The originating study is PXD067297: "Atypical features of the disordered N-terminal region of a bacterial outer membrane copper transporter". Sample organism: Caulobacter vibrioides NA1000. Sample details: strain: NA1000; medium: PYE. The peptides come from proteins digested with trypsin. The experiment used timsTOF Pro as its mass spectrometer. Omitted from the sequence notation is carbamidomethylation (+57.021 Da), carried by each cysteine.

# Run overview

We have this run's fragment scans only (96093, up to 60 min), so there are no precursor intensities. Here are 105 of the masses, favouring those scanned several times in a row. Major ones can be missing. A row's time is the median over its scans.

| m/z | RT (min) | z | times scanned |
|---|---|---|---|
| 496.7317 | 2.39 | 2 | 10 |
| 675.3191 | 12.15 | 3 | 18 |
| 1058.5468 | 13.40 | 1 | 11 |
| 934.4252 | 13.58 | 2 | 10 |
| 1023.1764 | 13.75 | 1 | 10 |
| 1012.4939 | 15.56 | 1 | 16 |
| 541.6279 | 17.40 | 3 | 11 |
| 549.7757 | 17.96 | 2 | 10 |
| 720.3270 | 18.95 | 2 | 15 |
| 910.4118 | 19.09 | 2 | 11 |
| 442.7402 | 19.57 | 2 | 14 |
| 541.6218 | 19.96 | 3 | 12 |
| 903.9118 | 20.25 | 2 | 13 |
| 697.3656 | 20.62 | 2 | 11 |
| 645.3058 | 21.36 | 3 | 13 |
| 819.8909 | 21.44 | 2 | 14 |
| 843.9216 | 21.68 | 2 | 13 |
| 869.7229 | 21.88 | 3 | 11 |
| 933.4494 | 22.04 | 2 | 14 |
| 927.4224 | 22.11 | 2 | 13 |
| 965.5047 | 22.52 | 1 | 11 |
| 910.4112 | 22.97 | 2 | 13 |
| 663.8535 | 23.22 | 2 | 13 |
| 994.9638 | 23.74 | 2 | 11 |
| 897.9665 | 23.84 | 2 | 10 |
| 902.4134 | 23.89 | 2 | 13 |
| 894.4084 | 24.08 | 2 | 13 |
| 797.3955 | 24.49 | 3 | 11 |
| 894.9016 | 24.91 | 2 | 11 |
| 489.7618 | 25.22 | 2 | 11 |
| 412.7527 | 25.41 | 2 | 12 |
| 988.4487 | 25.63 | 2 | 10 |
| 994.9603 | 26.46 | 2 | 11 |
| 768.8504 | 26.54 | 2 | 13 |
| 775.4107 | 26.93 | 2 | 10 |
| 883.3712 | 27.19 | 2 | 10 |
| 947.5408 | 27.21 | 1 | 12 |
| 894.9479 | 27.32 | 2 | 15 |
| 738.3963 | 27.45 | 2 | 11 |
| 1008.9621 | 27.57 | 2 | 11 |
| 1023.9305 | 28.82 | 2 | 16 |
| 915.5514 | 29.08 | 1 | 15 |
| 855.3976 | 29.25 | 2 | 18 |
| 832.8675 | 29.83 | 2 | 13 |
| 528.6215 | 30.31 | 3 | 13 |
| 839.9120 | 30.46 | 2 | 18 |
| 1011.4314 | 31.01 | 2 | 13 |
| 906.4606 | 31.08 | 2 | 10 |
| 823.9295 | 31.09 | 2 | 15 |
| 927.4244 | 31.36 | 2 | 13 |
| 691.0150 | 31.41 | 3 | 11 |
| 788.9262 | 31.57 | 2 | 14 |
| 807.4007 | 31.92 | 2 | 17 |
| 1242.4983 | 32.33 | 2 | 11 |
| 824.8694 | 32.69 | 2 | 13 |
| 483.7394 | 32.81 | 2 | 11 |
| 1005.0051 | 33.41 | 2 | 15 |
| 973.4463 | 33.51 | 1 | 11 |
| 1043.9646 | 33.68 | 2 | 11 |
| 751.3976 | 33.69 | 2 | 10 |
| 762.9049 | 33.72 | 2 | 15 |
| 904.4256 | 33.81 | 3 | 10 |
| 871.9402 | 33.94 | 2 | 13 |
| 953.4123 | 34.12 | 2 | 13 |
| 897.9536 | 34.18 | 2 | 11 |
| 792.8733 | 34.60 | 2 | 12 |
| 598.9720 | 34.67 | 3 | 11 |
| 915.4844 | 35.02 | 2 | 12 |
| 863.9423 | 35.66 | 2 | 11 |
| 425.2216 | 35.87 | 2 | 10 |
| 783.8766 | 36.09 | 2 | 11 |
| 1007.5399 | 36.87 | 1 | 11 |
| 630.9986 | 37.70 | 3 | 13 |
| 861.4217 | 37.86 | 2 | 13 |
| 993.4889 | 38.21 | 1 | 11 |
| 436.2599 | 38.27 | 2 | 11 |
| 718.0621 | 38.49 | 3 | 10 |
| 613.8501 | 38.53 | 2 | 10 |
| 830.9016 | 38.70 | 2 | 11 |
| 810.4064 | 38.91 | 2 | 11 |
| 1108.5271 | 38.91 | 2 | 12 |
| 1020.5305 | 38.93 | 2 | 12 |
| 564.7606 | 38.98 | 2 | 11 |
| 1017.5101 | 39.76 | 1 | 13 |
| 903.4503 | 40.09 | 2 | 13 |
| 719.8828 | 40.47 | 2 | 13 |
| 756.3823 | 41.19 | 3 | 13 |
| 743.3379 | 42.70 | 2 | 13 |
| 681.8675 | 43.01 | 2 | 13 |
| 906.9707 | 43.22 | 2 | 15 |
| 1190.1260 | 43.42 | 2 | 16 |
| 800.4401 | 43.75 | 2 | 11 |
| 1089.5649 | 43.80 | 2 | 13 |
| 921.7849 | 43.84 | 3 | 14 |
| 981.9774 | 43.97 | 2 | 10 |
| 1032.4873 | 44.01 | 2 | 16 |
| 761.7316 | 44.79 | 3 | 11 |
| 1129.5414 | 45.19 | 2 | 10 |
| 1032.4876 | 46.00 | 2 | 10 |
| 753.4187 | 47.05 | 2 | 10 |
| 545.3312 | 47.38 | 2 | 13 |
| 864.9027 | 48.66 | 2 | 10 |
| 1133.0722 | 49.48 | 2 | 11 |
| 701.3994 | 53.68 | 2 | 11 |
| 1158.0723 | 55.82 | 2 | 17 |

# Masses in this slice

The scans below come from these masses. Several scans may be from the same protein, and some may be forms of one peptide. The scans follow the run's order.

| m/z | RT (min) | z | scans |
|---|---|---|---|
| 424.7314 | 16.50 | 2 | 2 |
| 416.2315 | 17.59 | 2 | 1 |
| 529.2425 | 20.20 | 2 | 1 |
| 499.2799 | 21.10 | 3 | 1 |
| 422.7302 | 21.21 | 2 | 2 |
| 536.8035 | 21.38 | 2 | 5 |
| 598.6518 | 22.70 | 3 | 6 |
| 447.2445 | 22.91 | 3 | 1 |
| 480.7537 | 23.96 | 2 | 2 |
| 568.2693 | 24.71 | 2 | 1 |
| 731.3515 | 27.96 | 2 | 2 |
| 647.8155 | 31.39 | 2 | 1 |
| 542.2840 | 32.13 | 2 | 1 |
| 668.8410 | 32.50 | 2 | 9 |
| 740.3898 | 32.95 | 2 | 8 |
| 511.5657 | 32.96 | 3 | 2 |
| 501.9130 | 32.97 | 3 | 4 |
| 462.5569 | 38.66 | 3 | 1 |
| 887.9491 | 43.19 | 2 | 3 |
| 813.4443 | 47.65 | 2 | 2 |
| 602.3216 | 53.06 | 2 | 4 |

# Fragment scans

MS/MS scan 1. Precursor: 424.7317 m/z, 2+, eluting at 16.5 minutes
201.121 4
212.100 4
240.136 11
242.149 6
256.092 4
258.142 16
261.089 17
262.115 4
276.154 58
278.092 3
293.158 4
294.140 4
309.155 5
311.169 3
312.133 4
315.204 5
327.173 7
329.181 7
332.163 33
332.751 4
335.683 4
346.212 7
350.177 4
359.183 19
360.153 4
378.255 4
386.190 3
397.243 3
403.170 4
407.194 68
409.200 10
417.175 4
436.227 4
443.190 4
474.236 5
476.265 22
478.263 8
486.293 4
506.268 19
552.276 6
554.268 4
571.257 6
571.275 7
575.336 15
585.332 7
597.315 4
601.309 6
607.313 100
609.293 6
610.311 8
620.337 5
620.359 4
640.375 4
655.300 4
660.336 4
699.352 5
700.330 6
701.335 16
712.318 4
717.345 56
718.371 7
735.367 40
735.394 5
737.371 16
Call: LQTVMEK
How sure: 95%
Ion assignments: internal TV 201.121; b2 242.149; y2-H2O 258.142; internal ME 261.089; y2 276.154; internal QTV-H2O 311.169; a3 315.204; internal QTV 329.181; internal TVM 332.163; y6-H2O++ 359.183; y3 407.194; y4 506.268; y5 607.313; y6 735.367

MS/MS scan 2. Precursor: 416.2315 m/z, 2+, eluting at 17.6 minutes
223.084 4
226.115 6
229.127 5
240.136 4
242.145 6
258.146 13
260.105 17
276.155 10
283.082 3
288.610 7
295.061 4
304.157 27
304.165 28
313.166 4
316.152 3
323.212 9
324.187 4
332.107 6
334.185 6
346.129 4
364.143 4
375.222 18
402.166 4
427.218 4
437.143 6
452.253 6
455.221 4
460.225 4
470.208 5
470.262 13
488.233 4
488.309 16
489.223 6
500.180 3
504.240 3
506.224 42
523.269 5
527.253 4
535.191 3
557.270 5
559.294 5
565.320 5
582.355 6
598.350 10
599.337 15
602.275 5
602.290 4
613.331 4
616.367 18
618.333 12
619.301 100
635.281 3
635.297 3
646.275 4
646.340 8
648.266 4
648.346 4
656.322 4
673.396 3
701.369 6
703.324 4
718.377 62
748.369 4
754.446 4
Call: IVISDER
How sure: 95%
Ion assignments: y2 304.165; internal ISD 316.152; internal SDE 332.107; y3-NH3 402.166; y4 506.224; y5-NH3 602.275; y5 619.301; y6 718.377

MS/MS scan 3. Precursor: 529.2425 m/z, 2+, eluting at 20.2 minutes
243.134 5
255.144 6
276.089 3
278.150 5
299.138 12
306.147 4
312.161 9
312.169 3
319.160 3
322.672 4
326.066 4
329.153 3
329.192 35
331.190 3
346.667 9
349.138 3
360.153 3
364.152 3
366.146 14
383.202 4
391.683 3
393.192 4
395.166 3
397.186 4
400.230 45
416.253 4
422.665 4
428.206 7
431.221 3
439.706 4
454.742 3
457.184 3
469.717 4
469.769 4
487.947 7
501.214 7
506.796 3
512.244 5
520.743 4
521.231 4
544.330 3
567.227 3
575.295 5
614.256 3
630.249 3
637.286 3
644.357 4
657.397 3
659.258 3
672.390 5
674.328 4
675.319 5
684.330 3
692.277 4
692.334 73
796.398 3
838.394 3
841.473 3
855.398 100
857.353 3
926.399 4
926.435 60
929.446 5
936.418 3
Call: MAYYEAGPR
How sure: 99%
Ion assignments: y2-NH3 255.144; y3-NH3 312.169; y3 329.192; y6++ 346.667; internal YEA 364.152; b3 366.146; y4-NH3 383.202; y4 400.230; y7++ 428.206; y5-NH3 512.244; y6-H2O 674.328; y6 692.334; y7 855.398; y8 926.435

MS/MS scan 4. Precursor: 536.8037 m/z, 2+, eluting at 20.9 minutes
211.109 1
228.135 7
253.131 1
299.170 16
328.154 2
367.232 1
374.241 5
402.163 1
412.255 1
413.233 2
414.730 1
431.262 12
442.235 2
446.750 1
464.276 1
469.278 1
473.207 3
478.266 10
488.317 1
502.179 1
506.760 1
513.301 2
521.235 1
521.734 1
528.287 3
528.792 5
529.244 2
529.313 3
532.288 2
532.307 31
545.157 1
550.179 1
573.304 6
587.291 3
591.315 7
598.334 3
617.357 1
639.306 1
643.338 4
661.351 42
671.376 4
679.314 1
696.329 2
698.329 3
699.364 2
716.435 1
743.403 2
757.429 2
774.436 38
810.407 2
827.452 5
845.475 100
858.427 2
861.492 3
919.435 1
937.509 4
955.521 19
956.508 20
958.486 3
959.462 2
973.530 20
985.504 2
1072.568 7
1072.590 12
Call: VQALETGGGIK
How sure: 99%
Ion assignments: b2-NH3 211.109; b2 228.135; b3 299.170; y4 374.241; b4 412.255; y9-NH3++ 414.730; y5 431.262; y10-H2O++ 478.266; p-NH3++ 528.287; y6 532.307; y7-H2O 643.338; y7 661.351; a7 671.376; b7 699.364; y8 774.436; y9-H2O 827.452; y9 845.475; y10-H2O 955.521; y10-NH3 956.508; y10 973.530

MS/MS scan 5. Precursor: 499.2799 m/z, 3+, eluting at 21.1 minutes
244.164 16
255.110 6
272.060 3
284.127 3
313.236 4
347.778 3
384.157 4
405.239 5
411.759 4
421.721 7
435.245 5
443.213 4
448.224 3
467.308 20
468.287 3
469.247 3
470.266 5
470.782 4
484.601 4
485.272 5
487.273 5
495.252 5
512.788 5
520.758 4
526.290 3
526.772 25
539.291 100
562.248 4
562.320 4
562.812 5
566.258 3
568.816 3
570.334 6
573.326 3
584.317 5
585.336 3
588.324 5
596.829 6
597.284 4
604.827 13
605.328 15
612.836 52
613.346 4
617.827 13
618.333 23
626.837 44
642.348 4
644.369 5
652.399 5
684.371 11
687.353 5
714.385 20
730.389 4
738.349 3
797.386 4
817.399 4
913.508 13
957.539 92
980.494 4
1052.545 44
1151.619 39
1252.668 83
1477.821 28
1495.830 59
Call: RVPADLRDEVTPK
How sure: 90%
Ion assignments: y2 244.164; internal PAD 284.127; y8-H2O++ 470.266; b9++ 526.772; b5 539.291; y5 573.326; b11-H2O++ 617.827; b11++ 626.837; y8 957.539; b9 1052.545; b10 1151.619; b11 1252.668; p 1495.830

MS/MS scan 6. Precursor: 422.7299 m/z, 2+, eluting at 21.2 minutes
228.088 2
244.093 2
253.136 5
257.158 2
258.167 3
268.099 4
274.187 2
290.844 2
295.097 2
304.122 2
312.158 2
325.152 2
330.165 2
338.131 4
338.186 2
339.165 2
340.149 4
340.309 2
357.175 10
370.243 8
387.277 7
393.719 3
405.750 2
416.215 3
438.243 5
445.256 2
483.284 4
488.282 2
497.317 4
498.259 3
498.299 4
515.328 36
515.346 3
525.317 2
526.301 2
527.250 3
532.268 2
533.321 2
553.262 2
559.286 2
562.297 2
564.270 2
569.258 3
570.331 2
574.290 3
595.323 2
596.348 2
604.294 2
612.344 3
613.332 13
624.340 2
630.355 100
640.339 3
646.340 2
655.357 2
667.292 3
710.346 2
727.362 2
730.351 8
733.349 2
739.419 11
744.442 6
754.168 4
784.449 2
Call: DVDQIVR
How sure: 95%
Ion assignments: internal DQ 244.093; y2-NH3 257.158; y4++ 258.167; y2 274.187; internal DQI 357.175; y3-NH3 370.243; y3 387.277; y4-H2O 497.317; y4-NH3 498.299; y4 515.328; b5-H2O 553.262; y5-H2O 612.344; y5-NH3 613.332; y5 630.355

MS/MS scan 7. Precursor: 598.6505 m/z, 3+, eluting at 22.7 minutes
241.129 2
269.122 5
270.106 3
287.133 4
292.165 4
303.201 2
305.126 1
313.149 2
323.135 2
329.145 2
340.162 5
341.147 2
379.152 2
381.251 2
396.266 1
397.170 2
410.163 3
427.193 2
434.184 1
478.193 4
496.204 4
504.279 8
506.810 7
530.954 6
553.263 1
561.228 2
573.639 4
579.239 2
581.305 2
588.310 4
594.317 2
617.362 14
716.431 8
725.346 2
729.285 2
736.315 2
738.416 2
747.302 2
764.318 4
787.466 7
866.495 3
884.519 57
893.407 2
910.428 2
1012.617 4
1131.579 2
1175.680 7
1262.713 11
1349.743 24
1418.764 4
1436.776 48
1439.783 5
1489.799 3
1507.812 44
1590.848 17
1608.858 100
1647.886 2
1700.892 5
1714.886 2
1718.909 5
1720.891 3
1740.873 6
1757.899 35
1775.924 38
Call: GQTASSSYKPAVLSNGVK
How sure: 99%
Ion assignments: b3-H2O 269.122; b3-NH3 270.106; b3 287.133; internal YK 292.165; y3 303.201; b4-H2O 340.162; b4-NH3 341.147; internal PAVL 381.251; b5-H2O 427.193; y5 504.279; y10++ 506.810; y6 617.362; y7 716.431; b8-H2O 764.318; y8 787.466; y9 884.519; b9-NH3 893.407; b9 910.428; y10 1012.617; y11 1175.680; y12 1262.713; y13 1349.743; y14-H2O 1418.764; y14 1436.776; y15-H2O 1489.799; y15 1507.812; y16-H2O 1590.848; y16 1608.858; y17-H2O 1718.909

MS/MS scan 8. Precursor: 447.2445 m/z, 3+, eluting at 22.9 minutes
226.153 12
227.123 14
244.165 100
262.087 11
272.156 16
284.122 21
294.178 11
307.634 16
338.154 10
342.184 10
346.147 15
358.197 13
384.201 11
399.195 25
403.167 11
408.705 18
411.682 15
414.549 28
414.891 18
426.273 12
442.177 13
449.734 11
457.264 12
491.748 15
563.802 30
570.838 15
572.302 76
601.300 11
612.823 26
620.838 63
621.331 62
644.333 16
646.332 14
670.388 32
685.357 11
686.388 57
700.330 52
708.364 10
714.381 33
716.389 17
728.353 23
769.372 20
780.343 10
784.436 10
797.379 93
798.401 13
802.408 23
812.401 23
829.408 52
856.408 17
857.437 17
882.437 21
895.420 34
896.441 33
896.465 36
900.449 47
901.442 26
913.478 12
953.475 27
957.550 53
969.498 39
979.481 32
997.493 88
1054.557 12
Compared with scan 5, the neutral mass is about 156.11 Da lighter. Shared peaks include that scan's y2 and y8. Shifted by that mass: scan 5's b9 to 896.441 (b8 here).
Call: VPADLRDEVTPK
How sure: 98%
Ion assignments: y2-H2O 226.153; y2 244.165; internal PAD 284.122; b7++ 384.201; y4-H2O 426.273; y10++ 572.302; y11++ 620.838; b8 896.441; y8 957.550; y9-H2O 1054.557

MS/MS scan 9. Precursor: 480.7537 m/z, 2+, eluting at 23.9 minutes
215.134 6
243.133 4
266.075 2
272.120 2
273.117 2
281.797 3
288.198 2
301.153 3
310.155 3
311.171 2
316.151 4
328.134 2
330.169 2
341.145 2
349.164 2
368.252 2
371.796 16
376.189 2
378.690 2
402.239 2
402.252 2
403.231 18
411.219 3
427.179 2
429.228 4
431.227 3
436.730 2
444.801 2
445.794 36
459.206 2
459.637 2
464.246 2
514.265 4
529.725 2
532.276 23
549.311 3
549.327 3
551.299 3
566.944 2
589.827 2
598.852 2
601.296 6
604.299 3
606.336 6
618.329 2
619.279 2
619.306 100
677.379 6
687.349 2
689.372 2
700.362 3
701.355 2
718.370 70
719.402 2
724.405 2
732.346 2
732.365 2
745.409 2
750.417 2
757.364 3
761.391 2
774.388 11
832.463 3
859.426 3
Call: EIVSELDR
How sure: 99%
Ion assignments: b2 243.133; y2-NH3 273.117; y5-H2O++ 301.153; y5++ 310.155; internal VSE 316.151; y3 403.231; b4-H2O 411.219; b4 429.228; y4-H2O 514.265; y4 532.276; y5-H2O 601.296; y5 619.306; y6-H2O 700.362; y6-NH3 701.355; y6 718.370

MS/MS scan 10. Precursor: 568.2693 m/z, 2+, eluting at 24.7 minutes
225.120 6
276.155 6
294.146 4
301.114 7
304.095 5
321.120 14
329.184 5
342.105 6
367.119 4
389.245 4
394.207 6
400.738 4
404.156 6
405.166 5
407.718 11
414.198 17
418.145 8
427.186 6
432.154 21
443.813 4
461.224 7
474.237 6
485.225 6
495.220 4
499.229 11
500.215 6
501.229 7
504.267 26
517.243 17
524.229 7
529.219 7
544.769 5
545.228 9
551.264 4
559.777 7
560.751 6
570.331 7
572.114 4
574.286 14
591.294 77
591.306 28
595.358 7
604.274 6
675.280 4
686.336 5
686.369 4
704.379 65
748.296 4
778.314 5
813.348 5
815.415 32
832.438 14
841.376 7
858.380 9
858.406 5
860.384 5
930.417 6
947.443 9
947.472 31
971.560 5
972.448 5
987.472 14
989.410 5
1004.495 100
Call: MGDQISDLEK
How sure: 99%
Ion assignments: y2 276.155; internal GDQ 301.114; b3 304.095; y3 389.245; a4 404.156; y7-H2O++ 407.718; internal GDQI 414.198; b4 432.154; y8++ 474.237; y4 504.267; y5 591.294; y6-H2O 686.369; y6 704.379; y7-NH3 815.415; y7 832.438; b8 860.384; y8 947.472; y9-NH3 987.472; b9 989.410; y9 1004.495

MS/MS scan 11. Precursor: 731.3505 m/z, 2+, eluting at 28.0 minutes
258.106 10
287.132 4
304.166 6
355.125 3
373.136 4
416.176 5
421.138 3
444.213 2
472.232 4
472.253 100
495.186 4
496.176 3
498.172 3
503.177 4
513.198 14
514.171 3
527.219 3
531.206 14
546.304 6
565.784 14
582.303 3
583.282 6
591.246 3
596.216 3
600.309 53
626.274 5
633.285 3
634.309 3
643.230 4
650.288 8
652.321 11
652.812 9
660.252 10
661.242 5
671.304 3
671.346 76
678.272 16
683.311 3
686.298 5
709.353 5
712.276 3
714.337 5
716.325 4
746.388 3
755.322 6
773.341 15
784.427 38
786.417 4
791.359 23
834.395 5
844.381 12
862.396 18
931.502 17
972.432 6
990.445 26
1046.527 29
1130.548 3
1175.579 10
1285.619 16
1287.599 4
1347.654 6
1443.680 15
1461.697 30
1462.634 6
Call: GTQEDFLAQPAER
How sure: 99%
Ion assignments: b3 287.132; y2 304.166; internal QED-H2O 355.125; internal QED 373.136; b4 416.176; y4 472.253; b5-H2O 513.198; b5-NH3 514.171; b5 531.206; y5-H2O 582.303; y5-NH3 583.282; y5 600.309; y11++ 652.321; b6-H2O 660.252; b6-NH3 661.242; y6 671.346; b6 678.272; b7-H2O 773.341; y7 784.427; b7 791.359; a8 834.395; b8-H2O 844.381; b8 862.396; y8 931.502; b9-H2O 972.432; b9 990.445; y9 1046.527; y10 1175.579; y11-H2O 1285.619; b12 1287.599; p 1461.697

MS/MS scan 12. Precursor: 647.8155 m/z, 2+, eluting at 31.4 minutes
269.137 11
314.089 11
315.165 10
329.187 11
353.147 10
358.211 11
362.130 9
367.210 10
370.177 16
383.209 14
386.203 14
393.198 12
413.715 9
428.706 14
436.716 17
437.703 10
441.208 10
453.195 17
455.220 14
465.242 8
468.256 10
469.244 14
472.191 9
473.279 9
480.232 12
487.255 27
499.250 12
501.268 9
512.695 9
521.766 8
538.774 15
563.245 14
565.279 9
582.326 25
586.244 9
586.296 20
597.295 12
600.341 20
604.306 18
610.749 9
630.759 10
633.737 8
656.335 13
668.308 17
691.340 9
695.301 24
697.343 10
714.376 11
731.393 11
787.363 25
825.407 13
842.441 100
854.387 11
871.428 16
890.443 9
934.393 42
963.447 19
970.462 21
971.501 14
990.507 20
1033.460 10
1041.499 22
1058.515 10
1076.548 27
Call: unidentified

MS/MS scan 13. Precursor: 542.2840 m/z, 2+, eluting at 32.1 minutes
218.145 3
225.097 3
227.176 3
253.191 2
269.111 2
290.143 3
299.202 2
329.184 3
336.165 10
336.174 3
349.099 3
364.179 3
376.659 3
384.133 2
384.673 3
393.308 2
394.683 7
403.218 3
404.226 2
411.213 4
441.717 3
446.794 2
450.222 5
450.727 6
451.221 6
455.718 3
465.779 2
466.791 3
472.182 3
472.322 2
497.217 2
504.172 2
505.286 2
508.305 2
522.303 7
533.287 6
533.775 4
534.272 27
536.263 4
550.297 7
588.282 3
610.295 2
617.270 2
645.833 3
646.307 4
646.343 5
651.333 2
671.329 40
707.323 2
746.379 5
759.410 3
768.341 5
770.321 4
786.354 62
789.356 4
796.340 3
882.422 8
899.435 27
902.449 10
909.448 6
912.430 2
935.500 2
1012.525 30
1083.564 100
Call: ALIDHMLDR
How sure: 99%
Ion assignments: internal LI 227.176; y2 290.143; y5++ 336.165; internal DHM 384.133; y6-H2O++ 384.673; y7++ 450.222; y7++ isotope 450.727; internal IDHM 497.217; a5 522.303; p-NH3++ 533.775; y4 534.272; b5 550.297; y5 671.329; y6-H2O 768.341; y6 786.354; y7-NH3 882.422; y7 899.435; b8 909.448; y8 1012.525; p 1083.564

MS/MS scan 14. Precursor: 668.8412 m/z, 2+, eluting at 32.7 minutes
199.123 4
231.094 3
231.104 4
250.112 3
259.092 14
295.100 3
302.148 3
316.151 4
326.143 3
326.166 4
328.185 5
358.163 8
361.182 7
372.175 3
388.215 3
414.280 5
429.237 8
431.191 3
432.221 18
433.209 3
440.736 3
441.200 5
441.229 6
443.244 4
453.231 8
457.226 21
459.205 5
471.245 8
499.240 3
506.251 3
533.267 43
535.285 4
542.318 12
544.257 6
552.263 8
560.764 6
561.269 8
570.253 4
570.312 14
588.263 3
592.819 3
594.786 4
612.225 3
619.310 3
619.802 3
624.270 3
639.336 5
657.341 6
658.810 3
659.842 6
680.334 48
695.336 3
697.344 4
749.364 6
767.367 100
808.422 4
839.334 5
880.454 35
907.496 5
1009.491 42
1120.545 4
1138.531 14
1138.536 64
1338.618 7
Call: VVEEISFTAADR
How sure: 99%
Ion assignments: internal EE 259.092; b3 328.185; y3 361.182; internal EEI 372.175; a4 429.237; y4 432.221; b4 457.226; internal EEIS 459.205; internal VEEI 471.245; y5 533.267; a5 542.318; y10-H2O++ 560.764; b5 570.312; y11++ 619.310; b6-H2O 639.336; b6 657.341; p-H2O++ 659.842; y6 680.334; y7-H2O 749.364; y7 767.367; y8 880.454; y9 1009.491; y10 1138.536

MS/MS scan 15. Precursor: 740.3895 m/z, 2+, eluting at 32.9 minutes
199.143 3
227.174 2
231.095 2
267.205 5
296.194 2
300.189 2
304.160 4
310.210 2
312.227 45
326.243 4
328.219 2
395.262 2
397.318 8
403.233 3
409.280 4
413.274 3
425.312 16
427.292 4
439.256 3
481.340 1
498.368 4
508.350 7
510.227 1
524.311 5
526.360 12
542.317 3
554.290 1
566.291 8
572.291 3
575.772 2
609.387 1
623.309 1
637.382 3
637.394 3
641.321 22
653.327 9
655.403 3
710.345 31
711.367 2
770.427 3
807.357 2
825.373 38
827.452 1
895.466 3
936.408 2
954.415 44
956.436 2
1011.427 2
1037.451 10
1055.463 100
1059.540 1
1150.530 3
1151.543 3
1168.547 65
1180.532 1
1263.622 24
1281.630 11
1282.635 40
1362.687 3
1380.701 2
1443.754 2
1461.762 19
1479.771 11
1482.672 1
Call: VVILTEDGSYVER
How sure: 99%
Ion assignments: b2 199.143; internal IL 227.174; internal TE 231.095; y2 304.160; b3 312.227; internal VIL 326.243; a4 397.318; y3 403.233; b4 425.312; internal VILT 427.292; a5 498.368; b5-H2O 508.350; b5 526.360; y4 566.291; y10-H2O++ 575.772; b6-H2O 637.394; y11++ 641.321; y5 653.327; b6 655.403; y6 710.345; b7 770.427; y7-H2O 807.357; y7 825.373; b8 827.452; y8-H2O 936.408; y8 954.415; y9-H2O 1037.451; y9 1055.463; b10-H2O 1059.540; y10-H2O 1150.530; y10-H2O isotope 1151.543; y10 1168.547; y11-H2O 1263.622; y11 1281.630; y12-H2O 1362.687; y12 1380.701; p 1479.771

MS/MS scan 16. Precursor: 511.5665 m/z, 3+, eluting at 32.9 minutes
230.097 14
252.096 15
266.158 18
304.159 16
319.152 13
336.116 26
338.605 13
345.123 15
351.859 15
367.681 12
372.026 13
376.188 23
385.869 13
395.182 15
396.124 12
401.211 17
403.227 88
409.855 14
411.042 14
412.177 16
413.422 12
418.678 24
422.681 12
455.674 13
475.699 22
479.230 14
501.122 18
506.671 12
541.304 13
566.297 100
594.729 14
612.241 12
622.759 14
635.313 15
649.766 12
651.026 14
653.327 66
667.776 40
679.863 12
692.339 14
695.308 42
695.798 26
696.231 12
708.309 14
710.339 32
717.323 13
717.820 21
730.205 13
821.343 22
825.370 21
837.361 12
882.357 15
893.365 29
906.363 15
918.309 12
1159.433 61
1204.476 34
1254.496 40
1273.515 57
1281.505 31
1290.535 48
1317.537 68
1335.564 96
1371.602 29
Relative to scan 15, this peptide measures about 52.91 Da heavier. Recurring here: scan 15's y2, y3, y4, y5, y6 and y7. Moved by the same mass, divided by the ion's charge: that scan's b6 to 708.309, y11++ to 667.776.
Call: VVILTEDGSYVER, carrying an iron(III) ion in place of three protons (+52.911 Da) at an undetermined site
How sure: 90%
Ion assignments: y2 304.159; y3 403.227; y4 566.297; y5-H2O 635.313; y5 653.327; y11++ 667.776; y6-H2O 692.339; b6 708.309; y6 710.339; y12++ 717.323; y12++ isotope 717.820; y7 825.370; y11-NH3 1317.537

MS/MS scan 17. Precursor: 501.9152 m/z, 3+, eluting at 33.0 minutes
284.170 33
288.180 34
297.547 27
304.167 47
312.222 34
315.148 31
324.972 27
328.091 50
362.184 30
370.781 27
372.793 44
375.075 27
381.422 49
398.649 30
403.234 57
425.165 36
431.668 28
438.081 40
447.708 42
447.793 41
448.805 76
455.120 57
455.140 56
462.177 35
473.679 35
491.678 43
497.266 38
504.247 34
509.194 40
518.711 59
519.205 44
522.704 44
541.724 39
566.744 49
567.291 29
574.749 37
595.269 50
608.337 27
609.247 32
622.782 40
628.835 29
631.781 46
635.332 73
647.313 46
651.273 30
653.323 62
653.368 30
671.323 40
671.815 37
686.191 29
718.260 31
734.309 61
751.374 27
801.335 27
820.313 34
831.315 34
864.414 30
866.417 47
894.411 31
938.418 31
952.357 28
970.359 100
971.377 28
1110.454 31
Call: VVILTEDGSYVER plus an aluminium ion in place of three protons (+23.958 Da), site not determined
How sure: 35%
Ion assignments: y2 304.167; b3 312.222; y3 403.234; y7++ 425.165; y5 653.323; y7-H2O 831.315

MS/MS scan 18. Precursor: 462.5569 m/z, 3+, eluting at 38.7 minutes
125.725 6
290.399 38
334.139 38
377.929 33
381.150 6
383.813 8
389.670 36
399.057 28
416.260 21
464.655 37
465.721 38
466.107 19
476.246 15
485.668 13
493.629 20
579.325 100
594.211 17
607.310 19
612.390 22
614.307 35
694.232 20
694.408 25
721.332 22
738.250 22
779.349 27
Call: not identified

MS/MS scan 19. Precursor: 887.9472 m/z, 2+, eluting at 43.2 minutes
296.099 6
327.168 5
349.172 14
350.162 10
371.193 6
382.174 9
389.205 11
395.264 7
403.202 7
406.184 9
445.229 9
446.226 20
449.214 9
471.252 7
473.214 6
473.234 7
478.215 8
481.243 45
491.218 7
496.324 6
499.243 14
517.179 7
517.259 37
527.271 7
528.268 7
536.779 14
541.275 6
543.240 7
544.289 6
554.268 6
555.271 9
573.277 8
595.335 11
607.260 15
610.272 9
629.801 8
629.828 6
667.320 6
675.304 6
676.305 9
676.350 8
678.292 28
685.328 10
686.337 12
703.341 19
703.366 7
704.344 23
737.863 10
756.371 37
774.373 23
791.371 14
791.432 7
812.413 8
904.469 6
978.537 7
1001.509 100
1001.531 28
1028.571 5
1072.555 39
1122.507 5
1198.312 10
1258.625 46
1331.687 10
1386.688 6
Call: TTVSGAWAPLIAEESDK
How sure: 99%
Ion assignments: y3 349.172; b4-H2O 371.193; b4 389.205; internal APLI 395.264; b5 446.226; y4 478.215; b6-H2O 499.243; b6 517.259; y10-NH3++ 528.268; y10++ 536.779; y5 607.260; y11++ 629.828; y6 678.292; b7-H2O 685.328; b7 703.341; b8-H2O 756.371; b8 774.373; y7 791.371; y8 904.469; y9 1001.509; y10 1072.555; y11 1258.625; y13 1386.688

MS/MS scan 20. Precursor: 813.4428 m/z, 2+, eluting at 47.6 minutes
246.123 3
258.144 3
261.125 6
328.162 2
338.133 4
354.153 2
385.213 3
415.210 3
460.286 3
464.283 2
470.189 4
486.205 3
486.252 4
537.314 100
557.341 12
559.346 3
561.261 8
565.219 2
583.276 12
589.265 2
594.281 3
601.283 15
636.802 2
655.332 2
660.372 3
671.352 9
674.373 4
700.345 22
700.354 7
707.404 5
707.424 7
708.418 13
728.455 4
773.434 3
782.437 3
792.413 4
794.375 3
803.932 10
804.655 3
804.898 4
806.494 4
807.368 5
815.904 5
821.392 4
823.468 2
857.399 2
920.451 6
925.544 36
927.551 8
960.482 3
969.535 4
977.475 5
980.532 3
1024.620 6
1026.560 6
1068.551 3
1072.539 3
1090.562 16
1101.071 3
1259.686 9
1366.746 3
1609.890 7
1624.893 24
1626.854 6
Call: unidentified
Part of the spectrum fits: M[+15.9949]LGQFDLVGIPPAPR [z=2] - b2 261.125; y5 537.314; y7 707.424; y8 806.494; b7 821.392; b8 920.451; b9 977.475; b10 1090.562; y13 1366.746

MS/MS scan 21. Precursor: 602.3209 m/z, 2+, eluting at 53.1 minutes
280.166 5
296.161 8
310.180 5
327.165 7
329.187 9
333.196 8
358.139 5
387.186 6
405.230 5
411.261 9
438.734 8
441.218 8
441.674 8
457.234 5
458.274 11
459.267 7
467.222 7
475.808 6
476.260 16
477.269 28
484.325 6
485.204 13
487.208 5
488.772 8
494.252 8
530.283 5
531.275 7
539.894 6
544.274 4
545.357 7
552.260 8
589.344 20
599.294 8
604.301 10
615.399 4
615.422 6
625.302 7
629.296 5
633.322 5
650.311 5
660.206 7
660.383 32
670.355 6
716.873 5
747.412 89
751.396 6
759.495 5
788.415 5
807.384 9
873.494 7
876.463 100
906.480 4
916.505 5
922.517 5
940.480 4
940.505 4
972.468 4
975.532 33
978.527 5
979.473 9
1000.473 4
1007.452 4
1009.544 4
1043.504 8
Call: DLVESALAMVR
How sure: 99%
Ion assignments: b3-H2O 310.180; internal VESA 387.186; y3 405.230; y8++ 438.734; b4 457.234; y4 476.260; y5 589.344; y6 660.383; y7 747.412; y8 876.463; y9 975.532

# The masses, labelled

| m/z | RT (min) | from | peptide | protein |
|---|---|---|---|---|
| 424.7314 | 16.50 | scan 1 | LQTVMEK | hslU |
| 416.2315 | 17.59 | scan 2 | IVISDER | murU |
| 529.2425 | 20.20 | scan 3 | MAYYEAGPR | Epoxide hydrolase (A0A0H3C661) |
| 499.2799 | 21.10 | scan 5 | RVPADLRDEVTPK | hslU |
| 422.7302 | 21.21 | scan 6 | DVDQIVR | hslU |
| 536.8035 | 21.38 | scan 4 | VQALETGGGIK | murU |
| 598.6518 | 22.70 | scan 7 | GQTASSSYKPAVLSNGVK | efp |
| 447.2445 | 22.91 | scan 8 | VPADLRDEVTPK | hslU |
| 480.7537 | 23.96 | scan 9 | EIVSELDR | hslU |
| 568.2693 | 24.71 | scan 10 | MGDQISDLEK | Epoxide hydrolase (A0A0H3C661) |
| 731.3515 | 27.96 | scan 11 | GTQEDFLAQPAER | Epoxide hydrolase (A0A0H3C661) |
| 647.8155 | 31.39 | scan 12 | unknown | - |
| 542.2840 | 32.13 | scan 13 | ALIDHMLDR | murU |
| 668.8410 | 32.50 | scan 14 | VVEEISFTAADR | hslU |
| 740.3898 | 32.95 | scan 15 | VVILTEDGSYVER | efp |
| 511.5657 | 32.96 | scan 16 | VVILTEDGSYVER with an iron(III) ion in place of three protons (+52.911 Da); the site is not settled | efp |
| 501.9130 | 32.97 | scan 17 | VVILTEDGSYVER + an aluminium ion in place of three protons (+23.958 Da) (site open) (only a guess) | efp, if the peptide is right |
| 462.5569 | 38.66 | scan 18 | unknown | - |
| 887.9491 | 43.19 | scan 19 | TTVSGAWAPLIAEESDK | hslU |
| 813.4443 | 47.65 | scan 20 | unknown | - |
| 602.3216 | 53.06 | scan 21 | DLVESALAMVR | hslU |

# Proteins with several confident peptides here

- Scans 1, 5, 6, 8, 9, 14, 19 and 21: 8 peptides of ATP-dependent protease ATPase subunit HslU (hslU, B8GW06). These scans cover residues 8-15, 39-51, 95-112, 203-219 and 382-400 of its 430 residues.
- Scans 2, 4 and 13: 3 peptides of N-acetylmuramate alpha-1-phosphate uridylyltransferase (murU, Q9A2M1). These scans cover residues 37-45 and 81-98 of its 242 residues.
- Scans 3, 10 and 11: 3 peptides of Epoxide hydrolase (CCNA_01287, A0A0H3C661). These scans cover residues 24-32, 190-202 and 289-298 of its 330 residues.
- Scans 7, 15 and 16: 2 peptides of Elongation factor P (efp, B8H1A0). These scans cover residues 143-160 and 173-185 of its 188 residues. Scan 17 may belong here too.